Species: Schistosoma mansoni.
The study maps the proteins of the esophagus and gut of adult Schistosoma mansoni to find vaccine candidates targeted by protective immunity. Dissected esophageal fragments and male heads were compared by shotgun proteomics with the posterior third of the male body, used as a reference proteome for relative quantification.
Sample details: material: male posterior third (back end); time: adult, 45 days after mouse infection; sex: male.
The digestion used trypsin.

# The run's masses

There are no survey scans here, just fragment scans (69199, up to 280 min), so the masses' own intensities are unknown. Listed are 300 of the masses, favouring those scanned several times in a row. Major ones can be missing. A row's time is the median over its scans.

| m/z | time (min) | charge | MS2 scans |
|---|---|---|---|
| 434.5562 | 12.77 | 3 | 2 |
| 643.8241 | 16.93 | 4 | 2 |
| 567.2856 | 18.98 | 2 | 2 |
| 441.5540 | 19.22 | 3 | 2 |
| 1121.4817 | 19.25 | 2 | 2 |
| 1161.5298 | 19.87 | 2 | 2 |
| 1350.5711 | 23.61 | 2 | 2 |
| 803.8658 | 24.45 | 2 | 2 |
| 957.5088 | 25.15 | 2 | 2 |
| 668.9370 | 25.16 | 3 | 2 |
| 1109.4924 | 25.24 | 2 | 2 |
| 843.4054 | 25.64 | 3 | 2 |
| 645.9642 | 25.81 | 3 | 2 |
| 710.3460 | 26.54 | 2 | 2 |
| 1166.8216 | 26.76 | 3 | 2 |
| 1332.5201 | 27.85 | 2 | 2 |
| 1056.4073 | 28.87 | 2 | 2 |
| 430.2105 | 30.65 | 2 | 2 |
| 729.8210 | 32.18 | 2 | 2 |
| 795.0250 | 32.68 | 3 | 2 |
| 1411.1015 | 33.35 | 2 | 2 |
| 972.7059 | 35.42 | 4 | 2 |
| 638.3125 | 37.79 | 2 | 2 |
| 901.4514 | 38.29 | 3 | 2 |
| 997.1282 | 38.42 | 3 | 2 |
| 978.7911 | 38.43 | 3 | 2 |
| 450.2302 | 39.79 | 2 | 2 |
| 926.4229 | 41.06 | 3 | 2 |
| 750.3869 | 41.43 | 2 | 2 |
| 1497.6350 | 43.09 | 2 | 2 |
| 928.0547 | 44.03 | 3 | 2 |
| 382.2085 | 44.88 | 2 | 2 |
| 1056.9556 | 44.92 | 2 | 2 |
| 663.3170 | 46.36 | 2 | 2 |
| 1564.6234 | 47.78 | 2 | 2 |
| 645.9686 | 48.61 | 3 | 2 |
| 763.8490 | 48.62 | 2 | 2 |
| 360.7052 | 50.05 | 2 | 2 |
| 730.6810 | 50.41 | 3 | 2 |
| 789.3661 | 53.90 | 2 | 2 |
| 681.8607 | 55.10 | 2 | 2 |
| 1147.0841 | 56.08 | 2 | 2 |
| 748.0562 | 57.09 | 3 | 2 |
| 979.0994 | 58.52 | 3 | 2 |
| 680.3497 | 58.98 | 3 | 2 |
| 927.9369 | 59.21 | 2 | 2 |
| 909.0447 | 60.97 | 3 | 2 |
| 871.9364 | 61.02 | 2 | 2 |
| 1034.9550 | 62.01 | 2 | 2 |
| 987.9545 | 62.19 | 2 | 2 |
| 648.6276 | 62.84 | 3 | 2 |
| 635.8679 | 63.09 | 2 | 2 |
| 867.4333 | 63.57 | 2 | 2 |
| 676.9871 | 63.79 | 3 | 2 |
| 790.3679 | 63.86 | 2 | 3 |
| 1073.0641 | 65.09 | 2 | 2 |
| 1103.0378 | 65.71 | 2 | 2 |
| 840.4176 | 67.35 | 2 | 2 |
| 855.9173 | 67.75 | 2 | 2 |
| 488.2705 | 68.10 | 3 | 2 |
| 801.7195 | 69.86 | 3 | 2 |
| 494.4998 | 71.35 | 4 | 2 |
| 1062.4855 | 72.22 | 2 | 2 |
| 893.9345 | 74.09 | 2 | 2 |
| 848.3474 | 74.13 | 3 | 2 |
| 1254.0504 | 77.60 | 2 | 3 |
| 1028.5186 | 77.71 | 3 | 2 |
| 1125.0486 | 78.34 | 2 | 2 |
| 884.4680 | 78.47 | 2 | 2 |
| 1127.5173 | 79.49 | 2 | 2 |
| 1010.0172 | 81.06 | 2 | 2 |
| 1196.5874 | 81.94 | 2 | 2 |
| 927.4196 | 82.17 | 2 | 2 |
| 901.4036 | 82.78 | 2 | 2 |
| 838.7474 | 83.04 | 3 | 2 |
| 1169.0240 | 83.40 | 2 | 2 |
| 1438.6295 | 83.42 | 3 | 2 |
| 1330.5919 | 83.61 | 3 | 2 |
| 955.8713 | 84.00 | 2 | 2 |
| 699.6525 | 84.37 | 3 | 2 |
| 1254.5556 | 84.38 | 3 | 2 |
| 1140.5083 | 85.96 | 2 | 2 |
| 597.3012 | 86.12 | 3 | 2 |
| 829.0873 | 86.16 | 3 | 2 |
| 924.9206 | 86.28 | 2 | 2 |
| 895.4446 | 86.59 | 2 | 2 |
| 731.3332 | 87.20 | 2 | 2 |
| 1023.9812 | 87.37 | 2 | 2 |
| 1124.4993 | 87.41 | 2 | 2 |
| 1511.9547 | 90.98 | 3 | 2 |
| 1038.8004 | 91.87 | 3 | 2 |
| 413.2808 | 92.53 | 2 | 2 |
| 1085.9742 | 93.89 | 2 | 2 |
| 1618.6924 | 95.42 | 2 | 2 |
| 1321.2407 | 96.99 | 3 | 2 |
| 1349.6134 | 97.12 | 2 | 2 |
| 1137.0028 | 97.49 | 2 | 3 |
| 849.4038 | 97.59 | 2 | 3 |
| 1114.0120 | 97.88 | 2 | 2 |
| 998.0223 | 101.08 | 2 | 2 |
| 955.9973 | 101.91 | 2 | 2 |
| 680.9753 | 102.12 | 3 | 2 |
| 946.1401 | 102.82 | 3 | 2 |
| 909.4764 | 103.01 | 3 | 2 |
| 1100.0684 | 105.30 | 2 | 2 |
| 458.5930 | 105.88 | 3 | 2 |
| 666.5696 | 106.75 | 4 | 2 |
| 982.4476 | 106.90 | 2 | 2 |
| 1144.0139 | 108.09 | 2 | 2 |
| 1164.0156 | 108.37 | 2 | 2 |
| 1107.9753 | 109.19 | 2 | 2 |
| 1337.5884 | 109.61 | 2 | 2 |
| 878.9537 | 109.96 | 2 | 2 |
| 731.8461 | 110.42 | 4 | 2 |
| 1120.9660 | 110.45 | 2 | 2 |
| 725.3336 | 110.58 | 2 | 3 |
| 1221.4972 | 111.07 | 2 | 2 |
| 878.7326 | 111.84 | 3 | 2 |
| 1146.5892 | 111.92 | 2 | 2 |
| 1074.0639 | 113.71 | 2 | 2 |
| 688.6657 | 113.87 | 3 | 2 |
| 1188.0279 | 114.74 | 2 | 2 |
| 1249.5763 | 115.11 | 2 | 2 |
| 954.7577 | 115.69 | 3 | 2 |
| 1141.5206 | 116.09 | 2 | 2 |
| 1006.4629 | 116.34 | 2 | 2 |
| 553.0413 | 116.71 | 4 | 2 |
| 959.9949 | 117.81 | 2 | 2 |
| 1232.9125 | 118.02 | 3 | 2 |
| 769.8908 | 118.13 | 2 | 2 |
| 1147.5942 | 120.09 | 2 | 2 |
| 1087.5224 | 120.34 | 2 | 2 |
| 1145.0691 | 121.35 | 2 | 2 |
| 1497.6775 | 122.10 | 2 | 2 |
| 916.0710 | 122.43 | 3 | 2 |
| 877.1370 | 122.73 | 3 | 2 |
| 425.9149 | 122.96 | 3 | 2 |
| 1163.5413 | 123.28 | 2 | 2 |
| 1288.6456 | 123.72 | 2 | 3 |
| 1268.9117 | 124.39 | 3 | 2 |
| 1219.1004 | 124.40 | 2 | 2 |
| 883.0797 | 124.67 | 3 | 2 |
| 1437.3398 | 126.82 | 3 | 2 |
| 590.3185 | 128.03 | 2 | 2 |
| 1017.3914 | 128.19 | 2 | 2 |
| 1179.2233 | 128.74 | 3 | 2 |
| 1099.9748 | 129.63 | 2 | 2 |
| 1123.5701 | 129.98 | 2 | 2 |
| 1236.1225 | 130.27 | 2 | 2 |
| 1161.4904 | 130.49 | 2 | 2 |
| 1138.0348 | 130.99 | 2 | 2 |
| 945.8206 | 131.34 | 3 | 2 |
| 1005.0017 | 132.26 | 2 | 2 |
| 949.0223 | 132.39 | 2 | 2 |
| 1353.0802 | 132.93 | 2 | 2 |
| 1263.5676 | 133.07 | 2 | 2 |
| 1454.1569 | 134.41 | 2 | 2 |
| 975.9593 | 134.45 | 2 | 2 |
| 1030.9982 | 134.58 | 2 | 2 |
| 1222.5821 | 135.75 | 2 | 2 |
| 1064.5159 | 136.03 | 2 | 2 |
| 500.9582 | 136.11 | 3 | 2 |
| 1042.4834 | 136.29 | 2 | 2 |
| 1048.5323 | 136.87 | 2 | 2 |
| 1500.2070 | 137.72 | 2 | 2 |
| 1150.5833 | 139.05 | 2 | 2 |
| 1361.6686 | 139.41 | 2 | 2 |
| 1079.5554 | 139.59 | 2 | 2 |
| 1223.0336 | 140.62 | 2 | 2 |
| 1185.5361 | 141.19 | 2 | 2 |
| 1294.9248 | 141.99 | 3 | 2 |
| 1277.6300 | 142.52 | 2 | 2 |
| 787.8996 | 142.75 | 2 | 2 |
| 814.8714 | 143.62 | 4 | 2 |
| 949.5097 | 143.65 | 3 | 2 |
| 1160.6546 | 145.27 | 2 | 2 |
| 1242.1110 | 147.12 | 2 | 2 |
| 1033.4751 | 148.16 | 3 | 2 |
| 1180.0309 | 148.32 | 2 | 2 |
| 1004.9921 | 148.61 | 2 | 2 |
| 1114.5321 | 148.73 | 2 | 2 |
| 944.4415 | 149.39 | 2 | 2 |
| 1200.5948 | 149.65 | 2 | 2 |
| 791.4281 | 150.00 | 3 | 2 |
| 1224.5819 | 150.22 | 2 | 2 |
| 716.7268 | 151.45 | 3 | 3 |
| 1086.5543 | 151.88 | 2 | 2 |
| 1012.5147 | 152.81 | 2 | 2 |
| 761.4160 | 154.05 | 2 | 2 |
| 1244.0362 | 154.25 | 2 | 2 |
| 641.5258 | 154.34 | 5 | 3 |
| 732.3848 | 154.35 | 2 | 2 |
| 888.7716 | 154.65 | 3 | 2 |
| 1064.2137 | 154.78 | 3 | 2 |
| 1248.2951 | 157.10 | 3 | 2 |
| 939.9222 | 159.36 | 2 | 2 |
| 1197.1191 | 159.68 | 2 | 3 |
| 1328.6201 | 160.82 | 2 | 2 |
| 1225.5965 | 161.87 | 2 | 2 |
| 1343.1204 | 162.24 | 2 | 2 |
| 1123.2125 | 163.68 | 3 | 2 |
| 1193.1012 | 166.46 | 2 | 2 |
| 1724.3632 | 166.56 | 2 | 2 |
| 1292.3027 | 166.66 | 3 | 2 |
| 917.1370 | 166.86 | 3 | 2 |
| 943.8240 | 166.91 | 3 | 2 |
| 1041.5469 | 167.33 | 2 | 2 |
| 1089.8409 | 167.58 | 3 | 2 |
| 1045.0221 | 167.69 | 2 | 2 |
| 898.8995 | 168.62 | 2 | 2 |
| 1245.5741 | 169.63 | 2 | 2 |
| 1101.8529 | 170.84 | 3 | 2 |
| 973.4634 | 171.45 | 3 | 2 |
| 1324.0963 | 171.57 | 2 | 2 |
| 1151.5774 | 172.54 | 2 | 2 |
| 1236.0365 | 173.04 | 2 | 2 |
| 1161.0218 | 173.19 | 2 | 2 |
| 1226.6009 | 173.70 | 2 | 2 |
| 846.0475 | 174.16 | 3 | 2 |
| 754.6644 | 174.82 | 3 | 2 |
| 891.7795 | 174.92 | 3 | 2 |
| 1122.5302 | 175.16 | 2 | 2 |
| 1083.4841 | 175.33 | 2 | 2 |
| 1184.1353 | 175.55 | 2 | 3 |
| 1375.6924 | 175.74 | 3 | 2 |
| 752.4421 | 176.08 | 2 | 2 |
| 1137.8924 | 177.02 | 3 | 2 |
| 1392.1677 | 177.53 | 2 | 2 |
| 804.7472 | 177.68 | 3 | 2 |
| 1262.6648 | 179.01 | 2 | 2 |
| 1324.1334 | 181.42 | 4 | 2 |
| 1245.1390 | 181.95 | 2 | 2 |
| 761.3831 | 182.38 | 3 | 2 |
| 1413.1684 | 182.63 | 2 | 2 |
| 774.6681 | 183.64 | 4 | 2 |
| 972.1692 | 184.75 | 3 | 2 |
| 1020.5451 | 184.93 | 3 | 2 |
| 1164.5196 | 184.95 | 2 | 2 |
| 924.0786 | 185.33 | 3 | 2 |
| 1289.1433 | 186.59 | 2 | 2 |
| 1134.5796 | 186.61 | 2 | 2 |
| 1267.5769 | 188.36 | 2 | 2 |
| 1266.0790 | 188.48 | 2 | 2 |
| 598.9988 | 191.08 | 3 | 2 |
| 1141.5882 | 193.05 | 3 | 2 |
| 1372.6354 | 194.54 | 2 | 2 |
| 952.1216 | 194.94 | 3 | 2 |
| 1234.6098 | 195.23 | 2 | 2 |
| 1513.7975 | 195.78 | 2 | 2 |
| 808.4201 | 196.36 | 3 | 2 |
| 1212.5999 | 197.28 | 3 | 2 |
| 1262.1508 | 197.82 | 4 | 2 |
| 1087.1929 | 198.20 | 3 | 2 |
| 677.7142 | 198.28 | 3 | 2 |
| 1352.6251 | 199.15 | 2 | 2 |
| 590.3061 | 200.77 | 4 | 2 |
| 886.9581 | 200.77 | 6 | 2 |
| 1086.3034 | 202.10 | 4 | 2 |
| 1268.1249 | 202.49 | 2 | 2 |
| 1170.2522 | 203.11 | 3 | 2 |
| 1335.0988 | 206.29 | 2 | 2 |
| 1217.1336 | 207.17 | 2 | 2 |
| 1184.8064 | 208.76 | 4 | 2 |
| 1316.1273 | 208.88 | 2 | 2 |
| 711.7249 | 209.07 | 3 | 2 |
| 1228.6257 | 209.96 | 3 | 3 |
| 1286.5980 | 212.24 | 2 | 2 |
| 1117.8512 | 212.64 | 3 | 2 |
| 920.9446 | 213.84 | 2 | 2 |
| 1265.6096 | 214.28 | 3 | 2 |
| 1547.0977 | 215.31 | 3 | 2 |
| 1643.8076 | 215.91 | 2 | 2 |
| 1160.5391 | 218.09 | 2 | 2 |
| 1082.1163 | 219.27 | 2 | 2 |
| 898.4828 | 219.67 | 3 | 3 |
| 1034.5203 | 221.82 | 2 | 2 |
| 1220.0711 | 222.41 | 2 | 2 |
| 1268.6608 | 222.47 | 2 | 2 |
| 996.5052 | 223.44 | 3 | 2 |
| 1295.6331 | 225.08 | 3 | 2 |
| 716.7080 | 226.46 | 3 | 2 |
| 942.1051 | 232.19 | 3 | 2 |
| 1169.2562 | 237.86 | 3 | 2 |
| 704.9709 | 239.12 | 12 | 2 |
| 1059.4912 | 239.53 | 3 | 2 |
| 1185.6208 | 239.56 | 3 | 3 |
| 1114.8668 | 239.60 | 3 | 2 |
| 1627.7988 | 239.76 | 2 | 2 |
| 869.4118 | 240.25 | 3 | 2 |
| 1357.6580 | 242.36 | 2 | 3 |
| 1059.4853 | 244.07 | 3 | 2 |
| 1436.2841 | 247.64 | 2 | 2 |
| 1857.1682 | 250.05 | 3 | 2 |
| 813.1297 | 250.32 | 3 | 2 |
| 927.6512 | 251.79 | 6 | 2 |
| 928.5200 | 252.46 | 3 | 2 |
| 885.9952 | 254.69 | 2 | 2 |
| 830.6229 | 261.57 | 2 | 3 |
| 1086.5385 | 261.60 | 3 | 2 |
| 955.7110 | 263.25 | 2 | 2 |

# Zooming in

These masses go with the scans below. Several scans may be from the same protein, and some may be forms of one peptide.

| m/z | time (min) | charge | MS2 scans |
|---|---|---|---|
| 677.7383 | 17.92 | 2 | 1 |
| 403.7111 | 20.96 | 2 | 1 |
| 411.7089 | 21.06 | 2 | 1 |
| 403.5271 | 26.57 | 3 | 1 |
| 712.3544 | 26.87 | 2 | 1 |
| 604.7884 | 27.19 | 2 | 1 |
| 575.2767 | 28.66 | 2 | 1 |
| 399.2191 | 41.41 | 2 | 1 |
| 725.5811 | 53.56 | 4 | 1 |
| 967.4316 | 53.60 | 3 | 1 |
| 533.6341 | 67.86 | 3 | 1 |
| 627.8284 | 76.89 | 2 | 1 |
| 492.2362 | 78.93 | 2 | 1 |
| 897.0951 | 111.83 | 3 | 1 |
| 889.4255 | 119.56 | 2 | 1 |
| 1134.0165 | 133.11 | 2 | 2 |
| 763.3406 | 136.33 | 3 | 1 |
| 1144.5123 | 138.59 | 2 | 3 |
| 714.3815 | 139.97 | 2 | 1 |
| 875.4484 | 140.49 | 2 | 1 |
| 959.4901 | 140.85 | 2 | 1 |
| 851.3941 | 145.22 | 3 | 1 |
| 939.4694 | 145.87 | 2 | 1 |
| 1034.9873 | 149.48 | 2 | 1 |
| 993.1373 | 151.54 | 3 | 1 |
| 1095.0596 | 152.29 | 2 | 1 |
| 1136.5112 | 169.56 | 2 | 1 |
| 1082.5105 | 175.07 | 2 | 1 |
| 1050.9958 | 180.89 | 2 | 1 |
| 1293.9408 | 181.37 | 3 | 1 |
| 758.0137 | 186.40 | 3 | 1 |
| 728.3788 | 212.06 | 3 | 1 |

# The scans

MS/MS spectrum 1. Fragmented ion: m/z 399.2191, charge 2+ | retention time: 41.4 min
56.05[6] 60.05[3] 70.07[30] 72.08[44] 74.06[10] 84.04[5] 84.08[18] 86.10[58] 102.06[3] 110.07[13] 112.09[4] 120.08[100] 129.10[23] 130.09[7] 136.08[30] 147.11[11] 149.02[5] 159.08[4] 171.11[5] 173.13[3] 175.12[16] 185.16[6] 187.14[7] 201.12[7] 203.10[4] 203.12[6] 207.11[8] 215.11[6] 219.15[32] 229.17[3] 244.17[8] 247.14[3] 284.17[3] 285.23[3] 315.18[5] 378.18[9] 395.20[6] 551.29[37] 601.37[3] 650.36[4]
Suggested sequence: FVGVYGR 0.98
Protein: long-chain-fatty-acid--CoA ligase (A0A3Q0KTA1)
Peaks accounted for: 72.08 immonium V | 112.09 immonium R-NH3 | 120.08 immonium F | 136.08 immonium Y | 175.12 y(1) | 215.11 y(2)-NH3 | 219.15 a(2) | 247.14 b(2) | 378.18 y(3)-NH3 | 395.20 y(3) | 551.29 y(5) | 650.36 y(6)

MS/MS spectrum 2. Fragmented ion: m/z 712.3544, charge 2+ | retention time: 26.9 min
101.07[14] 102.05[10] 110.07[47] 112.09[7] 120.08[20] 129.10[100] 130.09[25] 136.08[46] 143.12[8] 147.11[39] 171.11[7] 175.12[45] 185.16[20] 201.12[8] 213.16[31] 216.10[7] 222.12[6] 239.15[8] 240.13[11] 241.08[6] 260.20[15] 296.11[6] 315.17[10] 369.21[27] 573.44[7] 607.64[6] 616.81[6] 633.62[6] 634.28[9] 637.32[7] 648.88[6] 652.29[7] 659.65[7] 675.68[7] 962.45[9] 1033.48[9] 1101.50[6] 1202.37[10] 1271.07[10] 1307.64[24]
Suggested sequence: KQEEYEATNALK 0.60
Protein: Nefa_Nip30_N domain-containing protein (C4Q726), if the peptide is right
Peaks accounted for: 101.07 immonium Q | 102.05 immonium E | 129.10 y(1)-H2O | 130.09 y(1)-NH3 | 136.08 immonium Y | 147.11 y(1) | 239.15 b(2)-H2O | 240.13 b(2)-NH3 | 260.20 y(2)

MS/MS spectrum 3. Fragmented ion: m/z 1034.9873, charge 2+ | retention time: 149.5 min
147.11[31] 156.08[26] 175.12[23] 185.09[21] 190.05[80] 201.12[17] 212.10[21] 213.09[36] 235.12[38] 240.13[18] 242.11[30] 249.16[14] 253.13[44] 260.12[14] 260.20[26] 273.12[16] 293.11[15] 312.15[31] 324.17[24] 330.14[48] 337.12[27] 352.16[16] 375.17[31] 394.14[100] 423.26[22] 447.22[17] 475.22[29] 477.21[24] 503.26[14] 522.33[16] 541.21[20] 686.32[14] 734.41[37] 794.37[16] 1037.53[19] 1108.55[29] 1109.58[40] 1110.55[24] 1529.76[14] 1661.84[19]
Suggested sequence: [+42.0106]-M[+15.9949]FGFYEKPNYPDVYIK 0.99
Protein: long-chain-fatty-acid--CoA ligase (A0A3Q0KTA1)
Peaks accounted for: 147.11 y(1) | 190.05 b(1) | 260.20 y(2) | 273.12 b(2)-CH4SO | 312.15 PDV internal | 330.14 b(3)-CH4SO | 337.12 b(2) | 352.16 FGF internal | 375.17 PNY internal | 394.14 b(3) | 423.26 y(3) | 475.22 YPDV internal | 477.21 b(4)-CH4SO | 503.26 KPNY internal | 522.33 y(4) | 541.21 b(4) | 686.32 PNYPDV internal | 734.41 y(6) | 1108.55 y(9)

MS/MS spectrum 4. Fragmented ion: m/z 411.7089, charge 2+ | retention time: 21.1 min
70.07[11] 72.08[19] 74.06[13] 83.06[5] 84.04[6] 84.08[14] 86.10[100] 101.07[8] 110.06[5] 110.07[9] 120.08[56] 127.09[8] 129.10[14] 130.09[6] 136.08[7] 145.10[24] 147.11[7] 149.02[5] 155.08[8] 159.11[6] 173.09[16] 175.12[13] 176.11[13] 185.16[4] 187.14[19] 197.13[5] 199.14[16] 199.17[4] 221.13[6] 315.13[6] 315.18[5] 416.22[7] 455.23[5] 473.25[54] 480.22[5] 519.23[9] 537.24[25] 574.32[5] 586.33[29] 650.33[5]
Suggested sequence: ATLGTGM[+15.9949]R 0.99
Protein: 23 kDa integral membrane protein (P19331)
Peaks accounted for: 74.06 immonium T | 86.10 immonium L/I | 145.10 a(2) | 155.08 b(2)-H2O | 173.09 b(2) | 175.12 y(1) | 315.18 y(3)-CH4SO | 416.22 y(4)-CH4SO | 473.25 y(5)-CH4SO | 480.22 y(4) | 519.23 y(5)-H2O | 537.24 y(5) | 586.33 y(6)-CH4SO | 650.33 y(6)

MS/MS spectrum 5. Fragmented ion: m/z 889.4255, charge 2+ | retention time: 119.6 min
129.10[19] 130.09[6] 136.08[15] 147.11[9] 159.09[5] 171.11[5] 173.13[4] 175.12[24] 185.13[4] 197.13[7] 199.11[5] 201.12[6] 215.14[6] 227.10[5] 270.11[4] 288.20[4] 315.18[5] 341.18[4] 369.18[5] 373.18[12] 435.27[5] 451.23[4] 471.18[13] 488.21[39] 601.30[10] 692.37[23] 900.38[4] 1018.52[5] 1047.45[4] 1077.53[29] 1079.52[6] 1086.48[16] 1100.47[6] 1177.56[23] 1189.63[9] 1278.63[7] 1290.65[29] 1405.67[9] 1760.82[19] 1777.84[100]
Suggested sequence: RTDDIPSWDQEFLR 0.99
Protein: S-phase kinase-associated protein 1 (G4VGF4)
Peaks accounted for: 159.09 immonium W | 175.12 y(1) | 288.20 y(2) | 373.18 b(3) | 435.27 y(3) | 471.18 b(4)-NH3 | 488.21 b(4) | 601.30 b(5) | 692.37 y(5) | 1086.48 b(9) | 1177.56 y(9) | 1290.65 y(10) | 1405.67 y(11) | 1777.84 prec

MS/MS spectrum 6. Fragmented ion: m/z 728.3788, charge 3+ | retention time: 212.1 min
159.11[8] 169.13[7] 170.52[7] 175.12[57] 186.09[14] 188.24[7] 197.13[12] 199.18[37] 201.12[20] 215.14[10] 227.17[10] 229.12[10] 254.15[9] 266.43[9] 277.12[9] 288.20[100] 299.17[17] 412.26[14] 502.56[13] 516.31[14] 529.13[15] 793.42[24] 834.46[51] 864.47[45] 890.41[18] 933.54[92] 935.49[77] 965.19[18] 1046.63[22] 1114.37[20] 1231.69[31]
Suggested sequence: VDQGTLFELMLAANYLDIR with an M+1 precursor 0.90
Protein: S-phase kinase-associated protein 1 (G4VGF4)
Peaks accounted for: 175.12 y(1) | 186.09 QG internal | 197.13 TL-H2O internal | 201.12 LD-CO internal | 215.14 TL internal | 229.12 LD internal | 277.12 FE internal | 288.20 y(2) | 516.31 y(4) | 793.42 y(6) | 864.47 y(7) | 890.41 b(8) | 935.49 y(8)

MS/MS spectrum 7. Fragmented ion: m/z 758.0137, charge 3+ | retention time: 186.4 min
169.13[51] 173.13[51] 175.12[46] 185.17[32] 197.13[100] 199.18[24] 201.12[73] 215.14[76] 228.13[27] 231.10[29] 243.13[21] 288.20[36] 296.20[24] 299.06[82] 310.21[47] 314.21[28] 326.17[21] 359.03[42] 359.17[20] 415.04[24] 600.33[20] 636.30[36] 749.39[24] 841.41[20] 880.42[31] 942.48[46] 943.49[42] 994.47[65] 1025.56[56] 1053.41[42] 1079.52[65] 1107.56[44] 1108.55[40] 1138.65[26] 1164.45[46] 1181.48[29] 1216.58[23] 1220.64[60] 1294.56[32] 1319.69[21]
Suggested sequence: EITEFMNLIQSSFHC[+57.0215]C[+57.0215]GAK 0.60
Protein: 23 kDa integral membrane protein (P19331), if the peptide is right
Peaks accounted for: 201.12 y(2)-NH3 | 215.14 a(2) | 243.13 b(2) | 326.17 b(3)-H2O | 359.17 MNL internal | 1053.41 y(9) | 1164.45 y(10)-NH3 | 1181.48 y(10) | 1294.56 y(11)

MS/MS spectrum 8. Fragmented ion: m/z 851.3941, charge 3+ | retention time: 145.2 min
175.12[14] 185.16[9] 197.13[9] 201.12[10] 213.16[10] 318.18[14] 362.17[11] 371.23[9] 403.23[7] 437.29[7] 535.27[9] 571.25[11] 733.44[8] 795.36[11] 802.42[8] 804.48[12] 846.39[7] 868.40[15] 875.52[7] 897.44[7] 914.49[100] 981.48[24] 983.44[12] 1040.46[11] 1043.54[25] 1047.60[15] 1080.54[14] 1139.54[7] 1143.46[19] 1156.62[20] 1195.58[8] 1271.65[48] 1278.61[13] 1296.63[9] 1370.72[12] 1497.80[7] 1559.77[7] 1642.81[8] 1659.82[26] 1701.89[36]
Suggested sequence: GVMISHENLVDTIC[+57.0215]STMESTEAK 0.90
Protein: long-chain-fatty-acid--CoA ligase (A0A3Q0KTA1)
Peaks accounted for: 201.12 y(2)-NH3 | 535.27 y(5) | 795.36 y(7) | 868.40 b(8) | 981.48 b(9) | 983.44 y(9) | 1080.54 b(10) | 1143.46 y(10) | 1195.58 b(11) | 1278.61 b(12)-H2O | 1296.63 b(12)

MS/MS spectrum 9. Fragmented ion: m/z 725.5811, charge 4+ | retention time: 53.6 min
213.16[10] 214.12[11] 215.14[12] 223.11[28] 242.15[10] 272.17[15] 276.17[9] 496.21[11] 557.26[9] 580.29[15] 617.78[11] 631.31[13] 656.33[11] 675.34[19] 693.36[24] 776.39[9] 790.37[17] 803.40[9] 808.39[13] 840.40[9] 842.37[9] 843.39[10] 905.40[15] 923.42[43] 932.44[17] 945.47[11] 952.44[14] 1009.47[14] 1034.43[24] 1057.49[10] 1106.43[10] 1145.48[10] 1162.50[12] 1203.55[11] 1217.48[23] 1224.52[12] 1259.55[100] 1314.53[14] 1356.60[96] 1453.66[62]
Suggested sequence: VIQWC[+57.0215]TYHKDDPPPQEDDENKER 0.90
Protein: S-phase kinase-associated protein 1 (G4VGF4)
Peaks accounted for: 213.16 b(2) | 242.15 IQ internal | 496.21 HKDD internal | 675.34 y(5) | 790.37 y(6) | 842.37 y(14)^2 | 905.40 y(7) | 1034.43 y(8) | 1145.48 y(9)-NH3 | 1162.50 y(9) | 1259.55 y(10) | 1356.60 y(11) | 1453.66 y(12)

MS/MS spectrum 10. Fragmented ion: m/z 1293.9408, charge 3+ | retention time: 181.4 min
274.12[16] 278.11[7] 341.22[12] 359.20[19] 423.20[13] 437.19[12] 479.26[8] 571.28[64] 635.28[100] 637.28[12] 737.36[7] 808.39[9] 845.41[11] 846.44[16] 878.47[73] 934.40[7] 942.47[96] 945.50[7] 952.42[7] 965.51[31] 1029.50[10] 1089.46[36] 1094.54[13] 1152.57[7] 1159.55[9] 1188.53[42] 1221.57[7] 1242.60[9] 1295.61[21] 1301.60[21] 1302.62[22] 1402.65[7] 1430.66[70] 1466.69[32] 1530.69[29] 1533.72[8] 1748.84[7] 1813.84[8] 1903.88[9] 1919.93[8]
Suggested sequence: DTDC[+57.0215]ITFVHVIEPVYNTPAIGMTM[+15.9949]ESPPIPDM[+15.9949]TR 0.55; else DTDC[+57.0215]ITFVHVIEPVYNTPAIGM[+15.9949]TMESPPIPDM[+15.9949]TR 0.35
Protein: Putative universal stress protein (G4VIW9)
Peaks accounted for (first sequence): 274.12 C[+57.0215]I internal | 278.11 YN internal | 359.20 y(3)-CH4SO | 423.20 y(3) | 479.26 HVIE internal | 571.28 y(5)-CH4SO | 635.28 y(5) | 845.41 y(7) | 878.47 y(8)-CH4SO | 934.40 b(8)-H2O | 942.47 y(8) | 952.42 b(8) | 1029.50 y(9) | 1089.46 b(9) | 1094.54 y(10)-CH4SO | 1188.53 b(10) | 1301.60 b(11) | 1302.62 b(11) 13C | 1430.66 b(12) | 1530.69 y(14)-CH4SO | 1903.88 b(16)

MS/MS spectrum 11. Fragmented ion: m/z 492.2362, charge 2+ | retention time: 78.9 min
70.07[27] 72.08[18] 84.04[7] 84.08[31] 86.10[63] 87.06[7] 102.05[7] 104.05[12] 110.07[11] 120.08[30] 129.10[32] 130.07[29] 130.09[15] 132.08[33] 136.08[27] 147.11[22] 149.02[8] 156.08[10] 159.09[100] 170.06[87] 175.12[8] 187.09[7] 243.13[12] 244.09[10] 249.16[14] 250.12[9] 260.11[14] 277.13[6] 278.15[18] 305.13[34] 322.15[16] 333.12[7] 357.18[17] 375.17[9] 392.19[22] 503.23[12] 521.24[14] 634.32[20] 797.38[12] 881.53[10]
Suggested sequence: WYLENMK 0.99
Protein: Putative universal stress protein (G4VIW9)
Peaks accounted for: 84.04 immonium E-H2O | 84.08 immonium K-NH3 | 86.10 immonium L/I | 87.06 immonium N | 102.05 immonium E | 104.05 immonium M | 129.10 y(1)-H2O | 130.09 y(1)-NH3 | 136.08 immonium Y | 147.11 y(1) | 159.09 immonium W | 243.13 LE internal | 244.09 EN internal | 278.15 y(2) | 322.15 a(2) | 357.18 LEN internal | 375.17 y(3)-NH3 | 392.19 y(3) | 503.23 y(4)-H2O | 521.24 y(4) | 634.32 y(5) | 797.38 y(6)

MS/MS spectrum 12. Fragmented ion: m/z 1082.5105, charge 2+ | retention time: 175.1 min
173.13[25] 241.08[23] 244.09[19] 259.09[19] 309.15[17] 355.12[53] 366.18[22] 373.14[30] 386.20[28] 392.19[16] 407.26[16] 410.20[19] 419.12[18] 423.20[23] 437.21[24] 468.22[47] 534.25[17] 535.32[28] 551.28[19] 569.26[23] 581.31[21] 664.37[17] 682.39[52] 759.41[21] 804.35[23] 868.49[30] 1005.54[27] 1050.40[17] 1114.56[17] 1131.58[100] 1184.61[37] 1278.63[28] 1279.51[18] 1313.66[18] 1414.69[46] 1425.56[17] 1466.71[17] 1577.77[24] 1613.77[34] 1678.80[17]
Suggested sequence: EENLTYTEGC[+57.0215]VSVFGAFLK 0.90
Protein: 23 kDa integral membrane protein (P19331)
Peaks accounted for: 241.08 b(2)-H2O | 244.09 EN internal | 259.09 b(2) | 355.12 b(3)-H2O | 373.14 b(3) | 407.26 y(3) | 535.32 y(5) | 569.26 b(5)-H2O | 682.39 y(6) | 868.49 y(8) | 1184.61 y(11) | 1279.51 b(11)-NH3 | 1313.66 y(12) | 1414.69 y(13) | 1577.77 y(14) | 1678.80 y(15)

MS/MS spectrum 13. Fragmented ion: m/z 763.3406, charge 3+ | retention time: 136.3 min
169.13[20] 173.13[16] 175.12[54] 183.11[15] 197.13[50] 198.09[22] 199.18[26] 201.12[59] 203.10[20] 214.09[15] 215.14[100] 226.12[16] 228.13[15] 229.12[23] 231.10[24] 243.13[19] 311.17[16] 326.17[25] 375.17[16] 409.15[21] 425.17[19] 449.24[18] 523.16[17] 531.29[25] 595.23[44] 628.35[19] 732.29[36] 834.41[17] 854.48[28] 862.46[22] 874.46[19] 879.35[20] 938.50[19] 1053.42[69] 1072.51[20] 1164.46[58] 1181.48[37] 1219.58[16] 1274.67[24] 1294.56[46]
Suggested sequence: EITEFM[+15.9949]NLIQSSFHC[+57.0215]C[+57.0215]GAK 0.90
Protein: 23 kDa integral membrane protein (P19331)
Peaks accounted for: 201.12 y(2)-NH3 | 203.10 TE-CO internal | 215.14 a(2) | 228.13 NL internal | 231.10 TE internal | 243.13 b(2) | 326.17 b(3)-H2O | 375.17 M[+15.9949]NL internal | 409.15 FM[+15.9949]N internal | 595.23 y(5) | 732.29 y(6) | 879.35 y(7) | 1053.42 y(9) | 1164.46 y(10)-NH3 | 1181.48 y(10) | 1294.56 y(11)

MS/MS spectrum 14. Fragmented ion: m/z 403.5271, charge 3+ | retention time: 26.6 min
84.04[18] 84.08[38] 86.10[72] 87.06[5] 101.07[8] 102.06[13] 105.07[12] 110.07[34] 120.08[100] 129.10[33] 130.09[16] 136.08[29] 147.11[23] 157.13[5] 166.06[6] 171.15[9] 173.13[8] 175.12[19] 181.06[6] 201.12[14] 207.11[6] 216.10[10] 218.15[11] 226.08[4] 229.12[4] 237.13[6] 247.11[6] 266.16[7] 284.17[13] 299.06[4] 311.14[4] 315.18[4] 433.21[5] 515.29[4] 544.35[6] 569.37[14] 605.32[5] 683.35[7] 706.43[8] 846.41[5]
Suggested sequence: FSQYGDNLHK 0.90
Protein: 23 kDa integral membrane protein (P19331)
Peaks accounted for: 84.04 immonium Q-NH3 | 84.08 immonium K-NH3 | 86.10 immonium L/I | 87.06 immonium N | 101.07 immonium Q | 110.07 immonium H | 120.08 immonium F | 129.10 y(1)-H2O | 130.09 y(1)-NH3 | 136.08 immonium Y | 147.11 y(1) | 207.11 a(2) | 216.10 SQ internal | 266.16 y(2)-H2O | 284.17 y(2) | 683.35 y(6) | 846.41 y(7)

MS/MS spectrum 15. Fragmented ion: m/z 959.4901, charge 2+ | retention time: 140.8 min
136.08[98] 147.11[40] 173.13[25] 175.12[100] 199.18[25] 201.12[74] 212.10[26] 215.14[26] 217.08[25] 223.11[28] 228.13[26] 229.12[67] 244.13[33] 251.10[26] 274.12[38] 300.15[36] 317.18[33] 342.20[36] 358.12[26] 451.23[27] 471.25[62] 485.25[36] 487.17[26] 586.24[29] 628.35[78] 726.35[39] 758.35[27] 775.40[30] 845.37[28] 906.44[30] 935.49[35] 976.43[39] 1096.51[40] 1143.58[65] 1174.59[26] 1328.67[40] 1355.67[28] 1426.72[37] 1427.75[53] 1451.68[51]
Suggested sequence: IDSEIDALMTGALDKPTK 0.50; else LDEATRNLNEQASTKAR with an M+1 precursor 0.15
Protein: 23 kDa integral membrane protein (P19331), if the peptide is right
Peaks accounted for (first sequence): 147.11 y(1) | 201.12 a(2) | 229.12 b(2)

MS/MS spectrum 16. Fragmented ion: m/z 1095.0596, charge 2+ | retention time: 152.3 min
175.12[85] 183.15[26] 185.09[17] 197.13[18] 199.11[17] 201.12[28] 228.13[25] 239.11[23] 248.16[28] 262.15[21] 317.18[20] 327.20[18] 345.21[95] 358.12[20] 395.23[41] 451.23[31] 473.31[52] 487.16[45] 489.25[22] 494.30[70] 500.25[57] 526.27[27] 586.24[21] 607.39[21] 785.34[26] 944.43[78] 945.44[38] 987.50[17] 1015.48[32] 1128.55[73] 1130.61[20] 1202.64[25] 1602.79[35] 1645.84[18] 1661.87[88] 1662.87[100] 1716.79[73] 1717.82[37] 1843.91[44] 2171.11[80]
Suggested sequence: DRIDSEIDALMTGALDKPTK 0.90
Protein: 23 kDa integral membrane protein (P19331)
Peaks accounted for: 248.16 y(2) | 327.20 y(3)-H2O | 345.21 y(3) | 473.31 y(4) | 500.25 b(4) | 944.43 b(8) | 1015.48 b(9) | 1128.55 b(10) | 1716.79 b(16)

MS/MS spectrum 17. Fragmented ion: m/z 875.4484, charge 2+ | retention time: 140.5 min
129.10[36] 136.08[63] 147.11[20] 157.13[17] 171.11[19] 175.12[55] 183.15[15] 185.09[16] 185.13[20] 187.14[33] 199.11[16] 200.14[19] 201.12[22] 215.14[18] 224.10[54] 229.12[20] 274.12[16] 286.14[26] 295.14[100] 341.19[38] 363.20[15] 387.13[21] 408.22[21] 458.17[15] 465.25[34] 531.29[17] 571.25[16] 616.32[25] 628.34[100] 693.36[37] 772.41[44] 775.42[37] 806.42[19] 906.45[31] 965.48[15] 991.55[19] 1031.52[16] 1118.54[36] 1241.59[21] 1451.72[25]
Suggested sequence: LASSDGEVFDIDVAIAK 0.60
Protein: S-phase kinase-associated protein 1 (G4VGF4), if the peptide is right
Peaks accounted for: 129.10 y(1)-H2O | 147.11 y(1) | 157.13 a(2) | 185.13 b(2) | 200.14 y(2)-H2O | 201.12 y(2)-NH3 | 991.55 y(9)

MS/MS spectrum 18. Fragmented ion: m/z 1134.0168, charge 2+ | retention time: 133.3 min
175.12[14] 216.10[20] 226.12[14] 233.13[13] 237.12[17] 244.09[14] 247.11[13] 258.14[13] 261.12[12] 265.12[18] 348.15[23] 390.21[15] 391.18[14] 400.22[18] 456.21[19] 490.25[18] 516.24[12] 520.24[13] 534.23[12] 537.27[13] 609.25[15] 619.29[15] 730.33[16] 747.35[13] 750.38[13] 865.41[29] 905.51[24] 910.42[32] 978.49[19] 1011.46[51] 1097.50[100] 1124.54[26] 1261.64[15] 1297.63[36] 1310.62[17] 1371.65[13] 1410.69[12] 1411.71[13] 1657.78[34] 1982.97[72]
Suggested sequence: YTTNEPYSWITYQEVDEK with an M+1 precursor 0.99
Protein: long-chain-fatty-acid--CoA ligase (A0A3Q0KTA1)
Peaks accounted for: 237.12 a(2) | 247.11 b(2)-H2O | 258.14 y(2)-H2O | 265.12 b(2) | 348.15 b(3)-H2O | 391.18 y(3) | 490.25 y(4) | 520.24 YQEV internal | 534.23 PYSW internal | 609.25 b(5) | 619.29 y(5) | 730.33 y(6)-NH3 | 747.35 y(6) | 910.42 y(7) | 1011.46 y(8) | 1124.54 y(9) | 1310.62 y(10) | 1657.78 y(13)

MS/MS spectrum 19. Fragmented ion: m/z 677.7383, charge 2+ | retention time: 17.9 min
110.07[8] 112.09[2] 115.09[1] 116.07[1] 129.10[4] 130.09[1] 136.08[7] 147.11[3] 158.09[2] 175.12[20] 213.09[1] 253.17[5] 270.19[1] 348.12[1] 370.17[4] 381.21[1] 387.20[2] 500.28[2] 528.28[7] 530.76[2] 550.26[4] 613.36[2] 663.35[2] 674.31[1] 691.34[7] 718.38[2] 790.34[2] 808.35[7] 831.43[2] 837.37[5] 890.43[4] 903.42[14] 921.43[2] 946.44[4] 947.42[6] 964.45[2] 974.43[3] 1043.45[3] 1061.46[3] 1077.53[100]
Suggested sequence: unknown
A peptide near this m/z would explain some peaks: ADRTETYHSFK (2+), giving 147.11 y(1) | 381.21 y(3) | 674.31 b(6) | 837.37 b(7) | 974.43 b(8) | 1061.46 b(9)

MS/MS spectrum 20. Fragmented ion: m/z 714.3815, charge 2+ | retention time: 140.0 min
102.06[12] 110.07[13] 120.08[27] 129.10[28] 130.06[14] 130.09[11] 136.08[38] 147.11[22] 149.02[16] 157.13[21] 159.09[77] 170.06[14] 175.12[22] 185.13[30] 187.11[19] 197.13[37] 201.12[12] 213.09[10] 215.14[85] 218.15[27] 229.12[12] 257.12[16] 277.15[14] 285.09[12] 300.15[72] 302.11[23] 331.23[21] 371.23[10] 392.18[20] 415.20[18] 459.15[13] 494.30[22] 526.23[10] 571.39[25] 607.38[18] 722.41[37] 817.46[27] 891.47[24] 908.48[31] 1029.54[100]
Suggested sequence: LADVPDMDIVALR 0.99
Protein: long-chain-fatty-acid--CoA ligase (A0A3Q0KTA1)
Peaks accounted for: 157.13 a(2) | 175.12 y(1) | 185.13 b(2) | 300.15 b(3) | 459.15 PDMD internal | 571.39 y(5) | 817.46 y(7) | 1029.54 y(9)

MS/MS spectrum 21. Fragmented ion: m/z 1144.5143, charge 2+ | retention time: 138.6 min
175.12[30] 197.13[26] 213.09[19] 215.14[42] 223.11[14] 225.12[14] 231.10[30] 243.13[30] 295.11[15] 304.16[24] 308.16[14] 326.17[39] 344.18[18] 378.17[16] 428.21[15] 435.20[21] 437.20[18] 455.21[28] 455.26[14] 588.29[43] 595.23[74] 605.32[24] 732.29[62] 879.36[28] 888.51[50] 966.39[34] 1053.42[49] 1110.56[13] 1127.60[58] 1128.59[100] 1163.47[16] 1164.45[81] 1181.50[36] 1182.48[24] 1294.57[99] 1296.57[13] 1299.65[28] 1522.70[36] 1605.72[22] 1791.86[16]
The same neutral mass as scan 13, in a different charge state, but 2 min later. The peaks in common include scan 13's b(2), y(5), y(6), y(7), y(9) and y(11).
Suggested sequence: EITEFM[+15.9949]NLIQSSFHC[+57.0215]C[+57.0215]GAK 0.99
Protein: 23 kDa integral membrane protein (P19331)
Peaks accounted for: 213.09 TE-H2O internal | 215.14 a(2) | 225.12 b(2)-H2O | 231.10 TE internal | 243.13 b(2) | 295.11 FM[+15.9949] internal | 326.17 b(3)-H2O | 378.17 TEF internal | 435.20 y(4) | 455.21 b(4)-H2O | 595.23 y(5) | 732.29 y(6) | 879.36 y(7) | 966.39 y(8) | 1053.42 y(9) | 1163.47 y(10)-H2O | 1164.45 y(10)-NH3 | 1294.57 y(11)

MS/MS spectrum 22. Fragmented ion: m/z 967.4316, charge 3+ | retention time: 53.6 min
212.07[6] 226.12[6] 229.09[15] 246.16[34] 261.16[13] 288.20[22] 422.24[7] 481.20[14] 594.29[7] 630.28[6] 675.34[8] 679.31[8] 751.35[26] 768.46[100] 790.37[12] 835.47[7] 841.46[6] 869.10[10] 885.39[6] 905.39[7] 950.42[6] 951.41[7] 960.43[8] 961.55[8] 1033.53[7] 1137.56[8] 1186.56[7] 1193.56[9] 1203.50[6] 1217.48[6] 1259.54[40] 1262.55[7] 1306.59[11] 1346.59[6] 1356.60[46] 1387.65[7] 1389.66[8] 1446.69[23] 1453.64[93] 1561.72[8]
Suggested sequence: VIQWC[+57.0215]TYHKDDPPPQEDDENKER with an M+1 precursor 0.65; else VIQ[+0.9840]WC[+57.0215]TYHKDDPPPQEDDENKER 0.20
Protein: S-phase kinase-associated protein 1 (G4VGF4)
Peaks accounted for (first sequence): 630.28 y(10)^2 | 675.34 y(5) | 790.37 y(6) | 905.39 y(7) | 1259.54 y(10) | 1356.60 y(11) | 1453.64 y(12)

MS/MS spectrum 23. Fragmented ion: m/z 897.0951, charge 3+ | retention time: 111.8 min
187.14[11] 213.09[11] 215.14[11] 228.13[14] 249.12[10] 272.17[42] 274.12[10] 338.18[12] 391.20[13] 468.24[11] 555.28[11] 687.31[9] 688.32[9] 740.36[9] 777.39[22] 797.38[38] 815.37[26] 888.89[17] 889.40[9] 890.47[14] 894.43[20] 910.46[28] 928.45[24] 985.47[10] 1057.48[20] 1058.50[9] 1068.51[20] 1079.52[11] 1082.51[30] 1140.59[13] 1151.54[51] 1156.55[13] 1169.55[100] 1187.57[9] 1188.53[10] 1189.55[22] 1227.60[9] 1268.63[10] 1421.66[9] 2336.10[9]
Suggested sequence: VAESHYQLGTTYAVSGDLGNASSSFK 0.99
Protein: Putative nuclear autoantigenic sperm protein (Nasp) (G4VNL6)
Peaks accounted for: 468.24 y(4) | 555.28 y(5) | 687.31 b(6) | 740.36 y(7) | 797.38 y(8) | 815.37 b(7) | 910.46 y(9) | 928.45 b(8) | 985.47 b(9) | 1068.51 b(10)-H2O | 1082.51 y(11) | 1151.54 y(12)-H2O | 1169.55 y(12) | 1187.57 b(11) | 1189.55 b(24)-H2O^2 | 1421.66 b(13)

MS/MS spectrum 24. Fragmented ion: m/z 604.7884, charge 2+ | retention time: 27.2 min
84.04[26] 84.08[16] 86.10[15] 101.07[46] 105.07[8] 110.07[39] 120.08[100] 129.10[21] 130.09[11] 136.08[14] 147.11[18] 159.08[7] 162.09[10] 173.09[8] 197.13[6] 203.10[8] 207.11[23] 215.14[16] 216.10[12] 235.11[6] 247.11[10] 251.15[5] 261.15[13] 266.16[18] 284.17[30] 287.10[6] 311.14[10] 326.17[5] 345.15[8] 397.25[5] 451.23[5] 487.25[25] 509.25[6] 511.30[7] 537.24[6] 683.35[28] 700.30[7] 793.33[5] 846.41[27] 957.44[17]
Same neutral mass as scan 14, in a different charge state. Shared peaks include that scan's y(1), y(2), y(6) and y(7).
Suggested sequence: FSQYGDNLHK 0.99
Protein: 23 kDa integral membrane protein (P19331)
Peaks accounted for: 84.04 immonium Q-NH3 | 84.08 immonium K-NH3 | 86.10 immonium L/I | 101.07 immonium Q | 110.07 immonium H | 120.08 immonium F | 129.10 y(1)-H2O | 130.09 y(1)-NH3 | 136.08 immonium Y | 147.11 y(1) | 207.11 a(2) | 216.10 SQ internal | 235.11 b(2) | 251.15 LH internal | 266.16 y(2)-H2O | 284.17 y(2) | 287.10 GDN internal | 345.15 b(3)-H2O | 397.25 y(3) | 511.30 y(4) | 683.35 y(6) | 846.41 y(7) | 957.44 y(8)-NH3

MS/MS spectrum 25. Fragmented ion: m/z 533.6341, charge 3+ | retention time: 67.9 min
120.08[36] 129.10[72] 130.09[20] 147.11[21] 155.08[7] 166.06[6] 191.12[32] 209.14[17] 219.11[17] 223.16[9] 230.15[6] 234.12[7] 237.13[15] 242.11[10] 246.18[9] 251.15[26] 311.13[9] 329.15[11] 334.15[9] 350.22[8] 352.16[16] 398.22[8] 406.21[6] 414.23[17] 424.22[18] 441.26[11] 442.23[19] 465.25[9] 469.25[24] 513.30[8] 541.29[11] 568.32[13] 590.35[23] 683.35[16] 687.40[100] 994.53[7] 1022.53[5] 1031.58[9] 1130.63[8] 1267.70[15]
Suggested sequence: AFLHVDTKPGSSLVK 0.99
Protein: Putative universal stress protein (G4VIW9)
Peaks accounted for: 120.08 immonium F | 129.10 y(1)-H2O | 130.09 y(1)-NH3 | 147.11 y(1) | 155.08 PG internal | 191.12 a(2) | 209.14 HV-CO internal | 219.11 b(2) | 223.16 LH-CO internal | 230.15 TK internal | 237.13 HV internal | 242.11 PGS internal | 246.18 y(2) | 251.15 LH internal | 329.15 PGSS internal | 350.22 LHV internal | 352.16 HVD internal | 398.22 FLH internal | 441.26 a(4) | 442.23 DTKP internal | 465.25 LHVD internal | 469.25 b(4) | 541.29 PGSSLV internal | 568.32 b(5) | 590.35 y(6) | 683.35 b(6) | 687.40 y(7) | 1031.58 y(10) | 1130.63 y(11) | 1267.70 y(12)

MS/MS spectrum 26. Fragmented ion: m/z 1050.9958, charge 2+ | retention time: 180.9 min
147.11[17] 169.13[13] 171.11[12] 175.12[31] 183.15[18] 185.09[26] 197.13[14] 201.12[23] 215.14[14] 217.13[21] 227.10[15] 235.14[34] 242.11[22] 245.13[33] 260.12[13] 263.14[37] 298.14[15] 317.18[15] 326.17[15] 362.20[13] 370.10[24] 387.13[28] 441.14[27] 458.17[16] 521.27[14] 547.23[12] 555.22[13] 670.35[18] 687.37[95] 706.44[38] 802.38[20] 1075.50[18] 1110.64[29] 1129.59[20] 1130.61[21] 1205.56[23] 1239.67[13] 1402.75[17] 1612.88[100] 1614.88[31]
Suggested sequence: VYYNPFIEWSDPLDNTK 0.90
Protein: Phosphatidate cytidylyltransferase, mitochondrial (G4V8Y8)
Peaks accounted for: 235.14 a(2) | 245.13 b(2)-H2O | 263.14 b(2) | 326.17 DPL internal | 362.20 y(3) | 670.35 y(6)-NH3 | 687.37 y(6) | 802.38 y(7) | 1075.50 y(9)

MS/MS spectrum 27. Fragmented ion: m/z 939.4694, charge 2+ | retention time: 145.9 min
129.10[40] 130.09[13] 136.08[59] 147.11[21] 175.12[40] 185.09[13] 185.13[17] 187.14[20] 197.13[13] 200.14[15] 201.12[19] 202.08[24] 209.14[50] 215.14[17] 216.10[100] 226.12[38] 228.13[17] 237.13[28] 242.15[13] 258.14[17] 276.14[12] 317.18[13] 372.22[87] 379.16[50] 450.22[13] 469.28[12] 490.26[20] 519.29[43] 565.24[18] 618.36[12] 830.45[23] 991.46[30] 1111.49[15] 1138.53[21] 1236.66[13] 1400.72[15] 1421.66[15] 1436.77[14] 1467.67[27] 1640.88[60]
Suggested sequence: TNYVASFAYGSVVFPQK 0.90
Protein: Phosphatidate cytidylyltransferase, mitochondrial (G4V8Y8)
Peaks accounted for: 129.10 y(1)-H2O | 130.09 y(1)-NH3 | 136.08 immonium Y | 147.11 y(1) | 216.10 b(2) | 258.14 y(2)-NH3 | 372.22 y(3) | 379.16 b(3) | 519.29 y(4) | 618.36 y(5) | 1400.72 y(13)

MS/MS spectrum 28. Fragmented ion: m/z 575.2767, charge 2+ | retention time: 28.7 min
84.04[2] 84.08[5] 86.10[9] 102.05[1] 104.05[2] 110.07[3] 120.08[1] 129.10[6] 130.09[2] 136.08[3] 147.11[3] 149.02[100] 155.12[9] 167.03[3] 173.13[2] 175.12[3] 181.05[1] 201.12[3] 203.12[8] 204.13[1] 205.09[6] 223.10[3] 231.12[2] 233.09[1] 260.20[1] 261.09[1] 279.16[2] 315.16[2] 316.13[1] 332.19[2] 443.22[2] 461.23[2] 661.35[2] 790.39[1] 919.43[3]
Suggested sequence: VMEESIEQGK 0.99
Protein: Putative universal stress protein (G4VIW9)
Peaks accounted for: 84.04 immonium E-H2O | 84.08 immonium K-NH3 | 86.10 immonium L/I | 102.05 immonium E | 104.05 immonium M | 129.10 y(1)-H2O | 130.09 y(1)-NH3 | 147.11 y(1) | 203.12 a(2) | 204.13 y(2) | 231.12 b(2) | 315.16 y(3)-NH3 | 332.19 y(3) | 443.22 y(4)-H2O | 461.23 y(4) | 661.35 y(6) | 790.39 y(7) | 919.43 y(8)

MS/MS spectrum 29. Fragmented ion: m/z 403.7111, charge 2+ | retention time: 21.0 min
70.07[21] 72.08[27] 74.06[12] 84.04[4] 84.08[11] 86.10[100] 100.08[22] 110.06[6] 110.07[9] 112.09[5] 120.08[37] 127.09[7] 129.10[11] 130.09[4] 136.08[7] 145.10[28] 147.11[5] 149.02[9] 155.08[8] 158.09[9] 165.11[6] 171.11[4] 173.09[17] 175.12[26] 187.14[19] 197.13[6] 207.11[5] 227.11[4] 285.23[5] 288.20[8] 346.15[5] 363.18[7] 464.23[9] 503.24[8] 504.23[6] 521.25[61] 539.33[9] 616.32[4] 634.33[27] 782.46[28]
Relative to scan 4, the neutral mass is about 16.00 Da lighter. Recurring here: that scan's b(2) and y(1). Moved by the same mass: that scan's y(4) to 464.23, y(5) to 521.25, y(6) to 634.33.
Suggested sequence: ATLGTGMR 0.99
Protein: 23 kDa integral membrane protein (P19331)
Peaks accounted for: 74.06 immonium T | 86.10 immonium L/I | 112.09 immonium R-NH3 | 145.10 a(2) | 155.08 b(2)-H2O | 158.09 y(1)-NH3 | 171.11 LG internal | 173.09 b(2) | 175.12 y(1) | 346.15 y(3)-NH3 | 363.18 y(3) | 464.23 y(4) | 503.24 y(5)-H2O | 504.23 y(5)-NH3 | 521.25 y(5) | 616.32 y(6)-H2O | 634.33 y(6)

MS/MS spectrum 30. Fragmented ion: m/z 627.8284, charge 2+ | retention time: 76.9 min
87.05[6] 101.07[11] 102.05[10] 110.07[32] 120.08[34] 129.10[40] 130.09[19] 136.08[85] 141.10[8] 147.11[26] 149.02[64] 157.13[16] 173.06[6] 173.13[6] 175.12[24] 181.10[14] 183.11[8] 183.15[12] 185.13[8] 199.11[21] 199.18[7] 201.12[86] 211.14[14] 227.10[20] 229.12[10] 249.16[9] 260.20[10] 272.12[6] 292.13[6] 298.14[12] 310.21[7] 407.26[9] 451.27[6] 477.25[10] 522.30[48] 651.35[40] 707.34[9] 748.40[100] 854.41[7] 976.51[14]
Suggested sequence: YQNALGNSFIK 0.90
Protein: long-chain-fatty-acid--CoA ligase (A0A3Q0KTA1)
Peaks accounted for: 87.05 immonium N | 101.07 immonium Q | 120.08 immonium F | 129.10 y(1)-H2O | 130.09 y(1)-NH3 | 136.08 immonium Y | 147.11 y(1) | 260.20 y(2) | 292.13 b(2) | 407.26 y(3)
Likely co-fragmented peptide: DGVQFTEGC[+57.0215]IK (2+), giving 173.06 b(2) | 272.12 b(3) | 477.25 y(4) | 707.34 y(6) | 854.41 y(7)

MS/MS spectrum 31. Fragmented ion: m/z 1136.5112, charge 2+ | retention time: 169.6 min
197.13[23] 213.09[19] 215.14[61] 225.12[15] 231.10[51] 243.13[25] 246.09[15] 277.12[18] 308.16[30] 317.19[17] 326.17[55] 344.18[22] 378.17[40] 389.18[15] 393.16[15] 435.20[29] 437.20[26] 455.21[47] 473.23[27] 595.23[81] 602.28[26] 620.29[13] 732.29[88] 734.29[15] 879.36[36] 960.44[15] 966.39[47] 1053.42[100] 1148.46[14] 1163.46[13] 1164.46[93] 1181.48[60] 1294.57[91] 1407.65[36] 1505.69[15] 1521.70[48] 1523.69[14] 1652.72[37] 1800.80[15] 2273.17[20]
Relative to scan 13, the neutral mass is about 15.99 Da lighter. Recurring here: scan 13's b(2), y(5), y(6), y(7), y(9), y(10) and y(11).
Suggested sequence: EITEFMNLIQSSFHC[+57.0215]C[+57.0215]GAK 0.99
Protein: 23 kDa integral membrane protein (P19331)
Peaks accounted for: 213.09 TE-H2O internal | 215.14 a(2) | 225.12 b(2)-H2O | 231.10 TE internal | 243.13 b(2) | 246.09 MN internal | 277.12 EF internal | 326.17 b(3)-H2O | 344.18 b(3) | 378.17 TEF internal | 393.16 FMN internal | 435.20 y(4) | 455.21 b(4)-H2O | 473.23 b(4) | 595.23 y(5) | 602.28 b(5)-H2O | 620.29 b(5) | 732.29 y(6) | 879.36 y(7) | 960.44 b(8)-H2O | 966.39 y(8) | 1053.42 y(9) | 1163.46 y(10)-H2O | 1164.46 y(10)-NH3 | 1181.48 y(10) | 1294.57 y(11) | 1407.65 y(12) | 1521.70 y(13) | 1652.72 y(14)

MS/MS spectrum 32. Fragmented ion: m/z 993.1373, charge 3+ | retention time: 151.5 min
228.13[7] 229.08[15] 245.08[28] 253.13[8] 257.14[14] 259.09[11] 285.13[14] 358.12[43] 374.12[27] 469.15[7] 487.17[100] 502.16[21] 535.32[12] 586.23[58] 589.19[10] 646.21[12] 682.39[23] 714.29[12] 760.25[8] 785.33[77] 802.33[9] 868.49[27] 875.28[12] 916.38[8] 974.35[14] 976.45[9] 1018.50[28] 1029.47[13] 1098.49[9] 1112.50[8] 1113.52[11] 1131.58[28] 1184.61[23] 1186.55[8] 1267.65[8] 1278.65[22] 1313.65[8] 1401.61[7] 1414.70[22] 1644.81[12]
Compared with scan 12, this peptide measures about 813.38 Da heavier. Recurring here: scan 12's y(5), y(6), y(8), y(11), y(12) and y(13).
Suggested sequence: GNVPASC[+57.0215]KEENLTYTEGC[+57.0215]VSVFGAFLK 0.60
Protein: 23 kDa integral membrane protein (P19331), if the peptide is right
Peaks accounted for: 253.13 b(3)-H2O | 535.32 y(5) | 682.39 y(6) | 868.49 y(8) | 1184.61 y(11) | 1313.65 y(12) | 1414.70 y(13)

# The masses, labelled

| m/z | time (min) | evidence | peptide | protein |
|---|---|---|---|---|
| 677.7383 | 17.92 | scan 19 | unassigned | - |
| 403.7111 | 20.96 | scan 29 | ATLGTGMR | 23 kDa integral membrane protein (P19331) |
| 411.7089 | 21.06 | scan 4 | ATLGTGM[+15.9949]R | 23 kDa integral membrane protein (P19331) |
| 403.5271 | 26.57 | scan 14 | FSQYGDNLHK | 23 kDa integral membrane protein (P19331) |
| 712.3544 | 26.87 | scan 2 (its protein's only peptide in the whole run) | KQEEYEATNALK (uncertain) | Nefa_Nip30_N domain-containing protein (C4Q726), if the peptide is right (rests on one peptide) |
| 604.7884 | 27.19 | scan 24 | FSQYGDNLHK | 23 kDa integral membrane protein (P19331) |
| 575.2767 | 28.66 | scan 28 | VMEESIEQGK | Putative universal stress protein (G4VIW9) |
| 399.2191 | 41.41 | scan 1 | FVGVYGR | long-chain-fatty-acid--CoA ligase (A0A3Q0KTA1) |
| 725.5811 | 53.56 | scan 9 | VIQWC[+57.0215]TYHKDDPPPQEDDENKER | S-phase kinase-associated protein 1 (G4VGF4) |
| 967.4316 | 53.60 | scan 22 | VIQWC[+57.0215]TYHKDDPPPQEDDENKER with an M+1 precursor (uncertain) | S-phase kinase-associated protein 1 (G4VGF4) |
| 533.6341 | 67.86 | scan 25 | AFLHVDTKPGSSLVK | Putative universal stress protein (G4VIW9) |
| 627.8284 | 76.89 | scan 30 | YQNALGNSFIK | long-chain-fatty-acid--CoA ligase (A0A3Q0KTA1) |
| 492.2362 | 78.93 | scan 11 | WYLENMK | Putative universal stress protein (G4VIW9) |
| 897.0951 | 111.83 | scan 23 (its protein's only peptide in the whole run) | VAESHYQLGTTYAVSGDLGNASSSFK | Putative nuclear autoantigenic sperm protein (Nasp) (G4VNL6) (rests on one peptide) |
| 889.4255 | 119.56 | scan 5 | RTDDIPSWDQEFLR | S-phase kinase-associated protein 1 (G4VGF4) |
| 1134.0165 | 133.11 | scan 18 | YTTNEPYSWITYQEVDEK with an M+1 precursor | long-chain-fatty-acid--CoA ligase (A0A3Q0KTA1) |
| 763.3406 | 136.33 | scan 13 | EITEFM[+15.9949]NLIQSSFHC[+57.0215]C[+57.0215]GAK | 23 kDa integral membrane protein (P19331) |
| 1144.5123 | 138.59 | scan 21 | EITEFM[+15.9949]NLIQSSFHC[+57.0215]C[+57.0215]GAK | 23 kDa integral membrane protein (P19331) |
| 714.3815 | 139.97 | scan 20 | LADVPDMDIVALR | long-chain-fatty-acid--CoA ligase (A0A3Q0KTA1) |
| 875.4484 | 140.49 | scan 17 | LASSDGEVFDIDVAIAK (uncertain) | S-phase kinase-associated protein 1 (G4VGF4), if the peptide is right |
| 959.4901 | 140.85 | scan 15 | IDSEIDALMTGALDKPTK (only a guess) | 23 kDa integral membrane protein (P19331), if the peptide is right |
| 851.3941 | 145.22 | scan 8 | GVMISHENLVDTIC[+57.0215]STMESTEAK | long-chain-fatty-acid--CoA ligase (A0A3Q0KTA1) |
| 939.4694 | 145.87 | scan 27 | TNYVASFAYGSVVFPQK | Phosphatidate cytidylyltransferase, mitochondrial (G4V8Y8) |
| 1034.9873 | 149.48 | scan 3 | [+42.0106]-M[+15.9949]FGFYEKPNYPDVYIK | long-chain-fatty-acid--CoA ligase (A0A3Q0KTA1) |
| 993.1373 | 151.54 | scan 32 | GNVPASC[+57.0215]KEENLTYTEGC[+57.0215]VSVFGAFLK (uncertain) | 23 kDa integral membrane protein (P19331), if the peptide is right |
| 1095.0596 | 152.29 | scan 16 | DRIDSEIDALMTGALDKPTK | 23 kDa integral membrane protein (P19331) |
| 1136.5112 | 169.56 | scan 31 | EITEFMNLIQSSFHC[+57.0215]C[+57.0215]GAK | 23 kDa integral membrane protein (P19331) |
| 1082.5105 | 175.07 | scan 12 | EENLTYTEGC[+57.0215]VSVFGAFLK | 23 kDa integral membrane protein (P19331) |
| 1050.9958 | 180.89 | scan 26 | VYYNPFIEWSDPLDNTK | Phosphatidate cytidylyltransferase, mitochondrial (G4V8Y8) |
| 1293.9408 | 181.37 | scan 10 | DTDC[+57.0215]ITFVHVIEPVYNTPAIGMTM[+15.9949]ESPPIPDM[+15.9949]TR (site uncertain) | Putative universal stress protein (G4VIW9) |
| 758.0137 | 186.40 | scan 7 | EITEFMNLIQSSFHC[+57.0215]C[+57.0215]GAK (uncertain) | 23 kDa integral membrane protein (P19331), if the peptide is right |
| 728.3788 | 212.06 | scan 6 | VDQGTLFELMLAANYLDIR with an M+1 precursor | S-phase kinase-associated protein 1 (G4VGF4) |

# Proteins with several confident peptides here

- Scans 1, 3, 8, 18, 20 and 30: 6 peptides of long-chain-fatty-acid--CoA ligase (A0A3Q0KTA1). These scans cover residues 1-16, 83-100, 121-127, 254-276, 345-355 and 460-472 of its 697 residues.
- Scans 4, 12, 13, 14, 16, 21, 24, 29 and 31: 5 peptides of 23 kDa integral membrane protein (P19331). These scans cover residues 2-9, 40-49, 110-148 and 163-181 of its 218 residues. Scans 7, 15 and 32 may belong here too.
- Scans 5, 6, 9 and 22: 3 peptides of S-phase kinase-associated protein 1 (G4VGF4). These scans cover residues 58-113 of its 163 residues. Scan 17 may belong here too.
- Scans 10, 11, 25 and 28: 4 peptides of Putative universal stress protein (G4VIW9). These scans cover residues 27-33, 35-78 and 97-111 of its 160 residues.
- Scans 26 and 27: 2 peptides of Phosphatidate cytidylyltransferase, mitochondrial (G4V8Y8). These scans cover residues 22-38 and 99-115 of its 371 residues.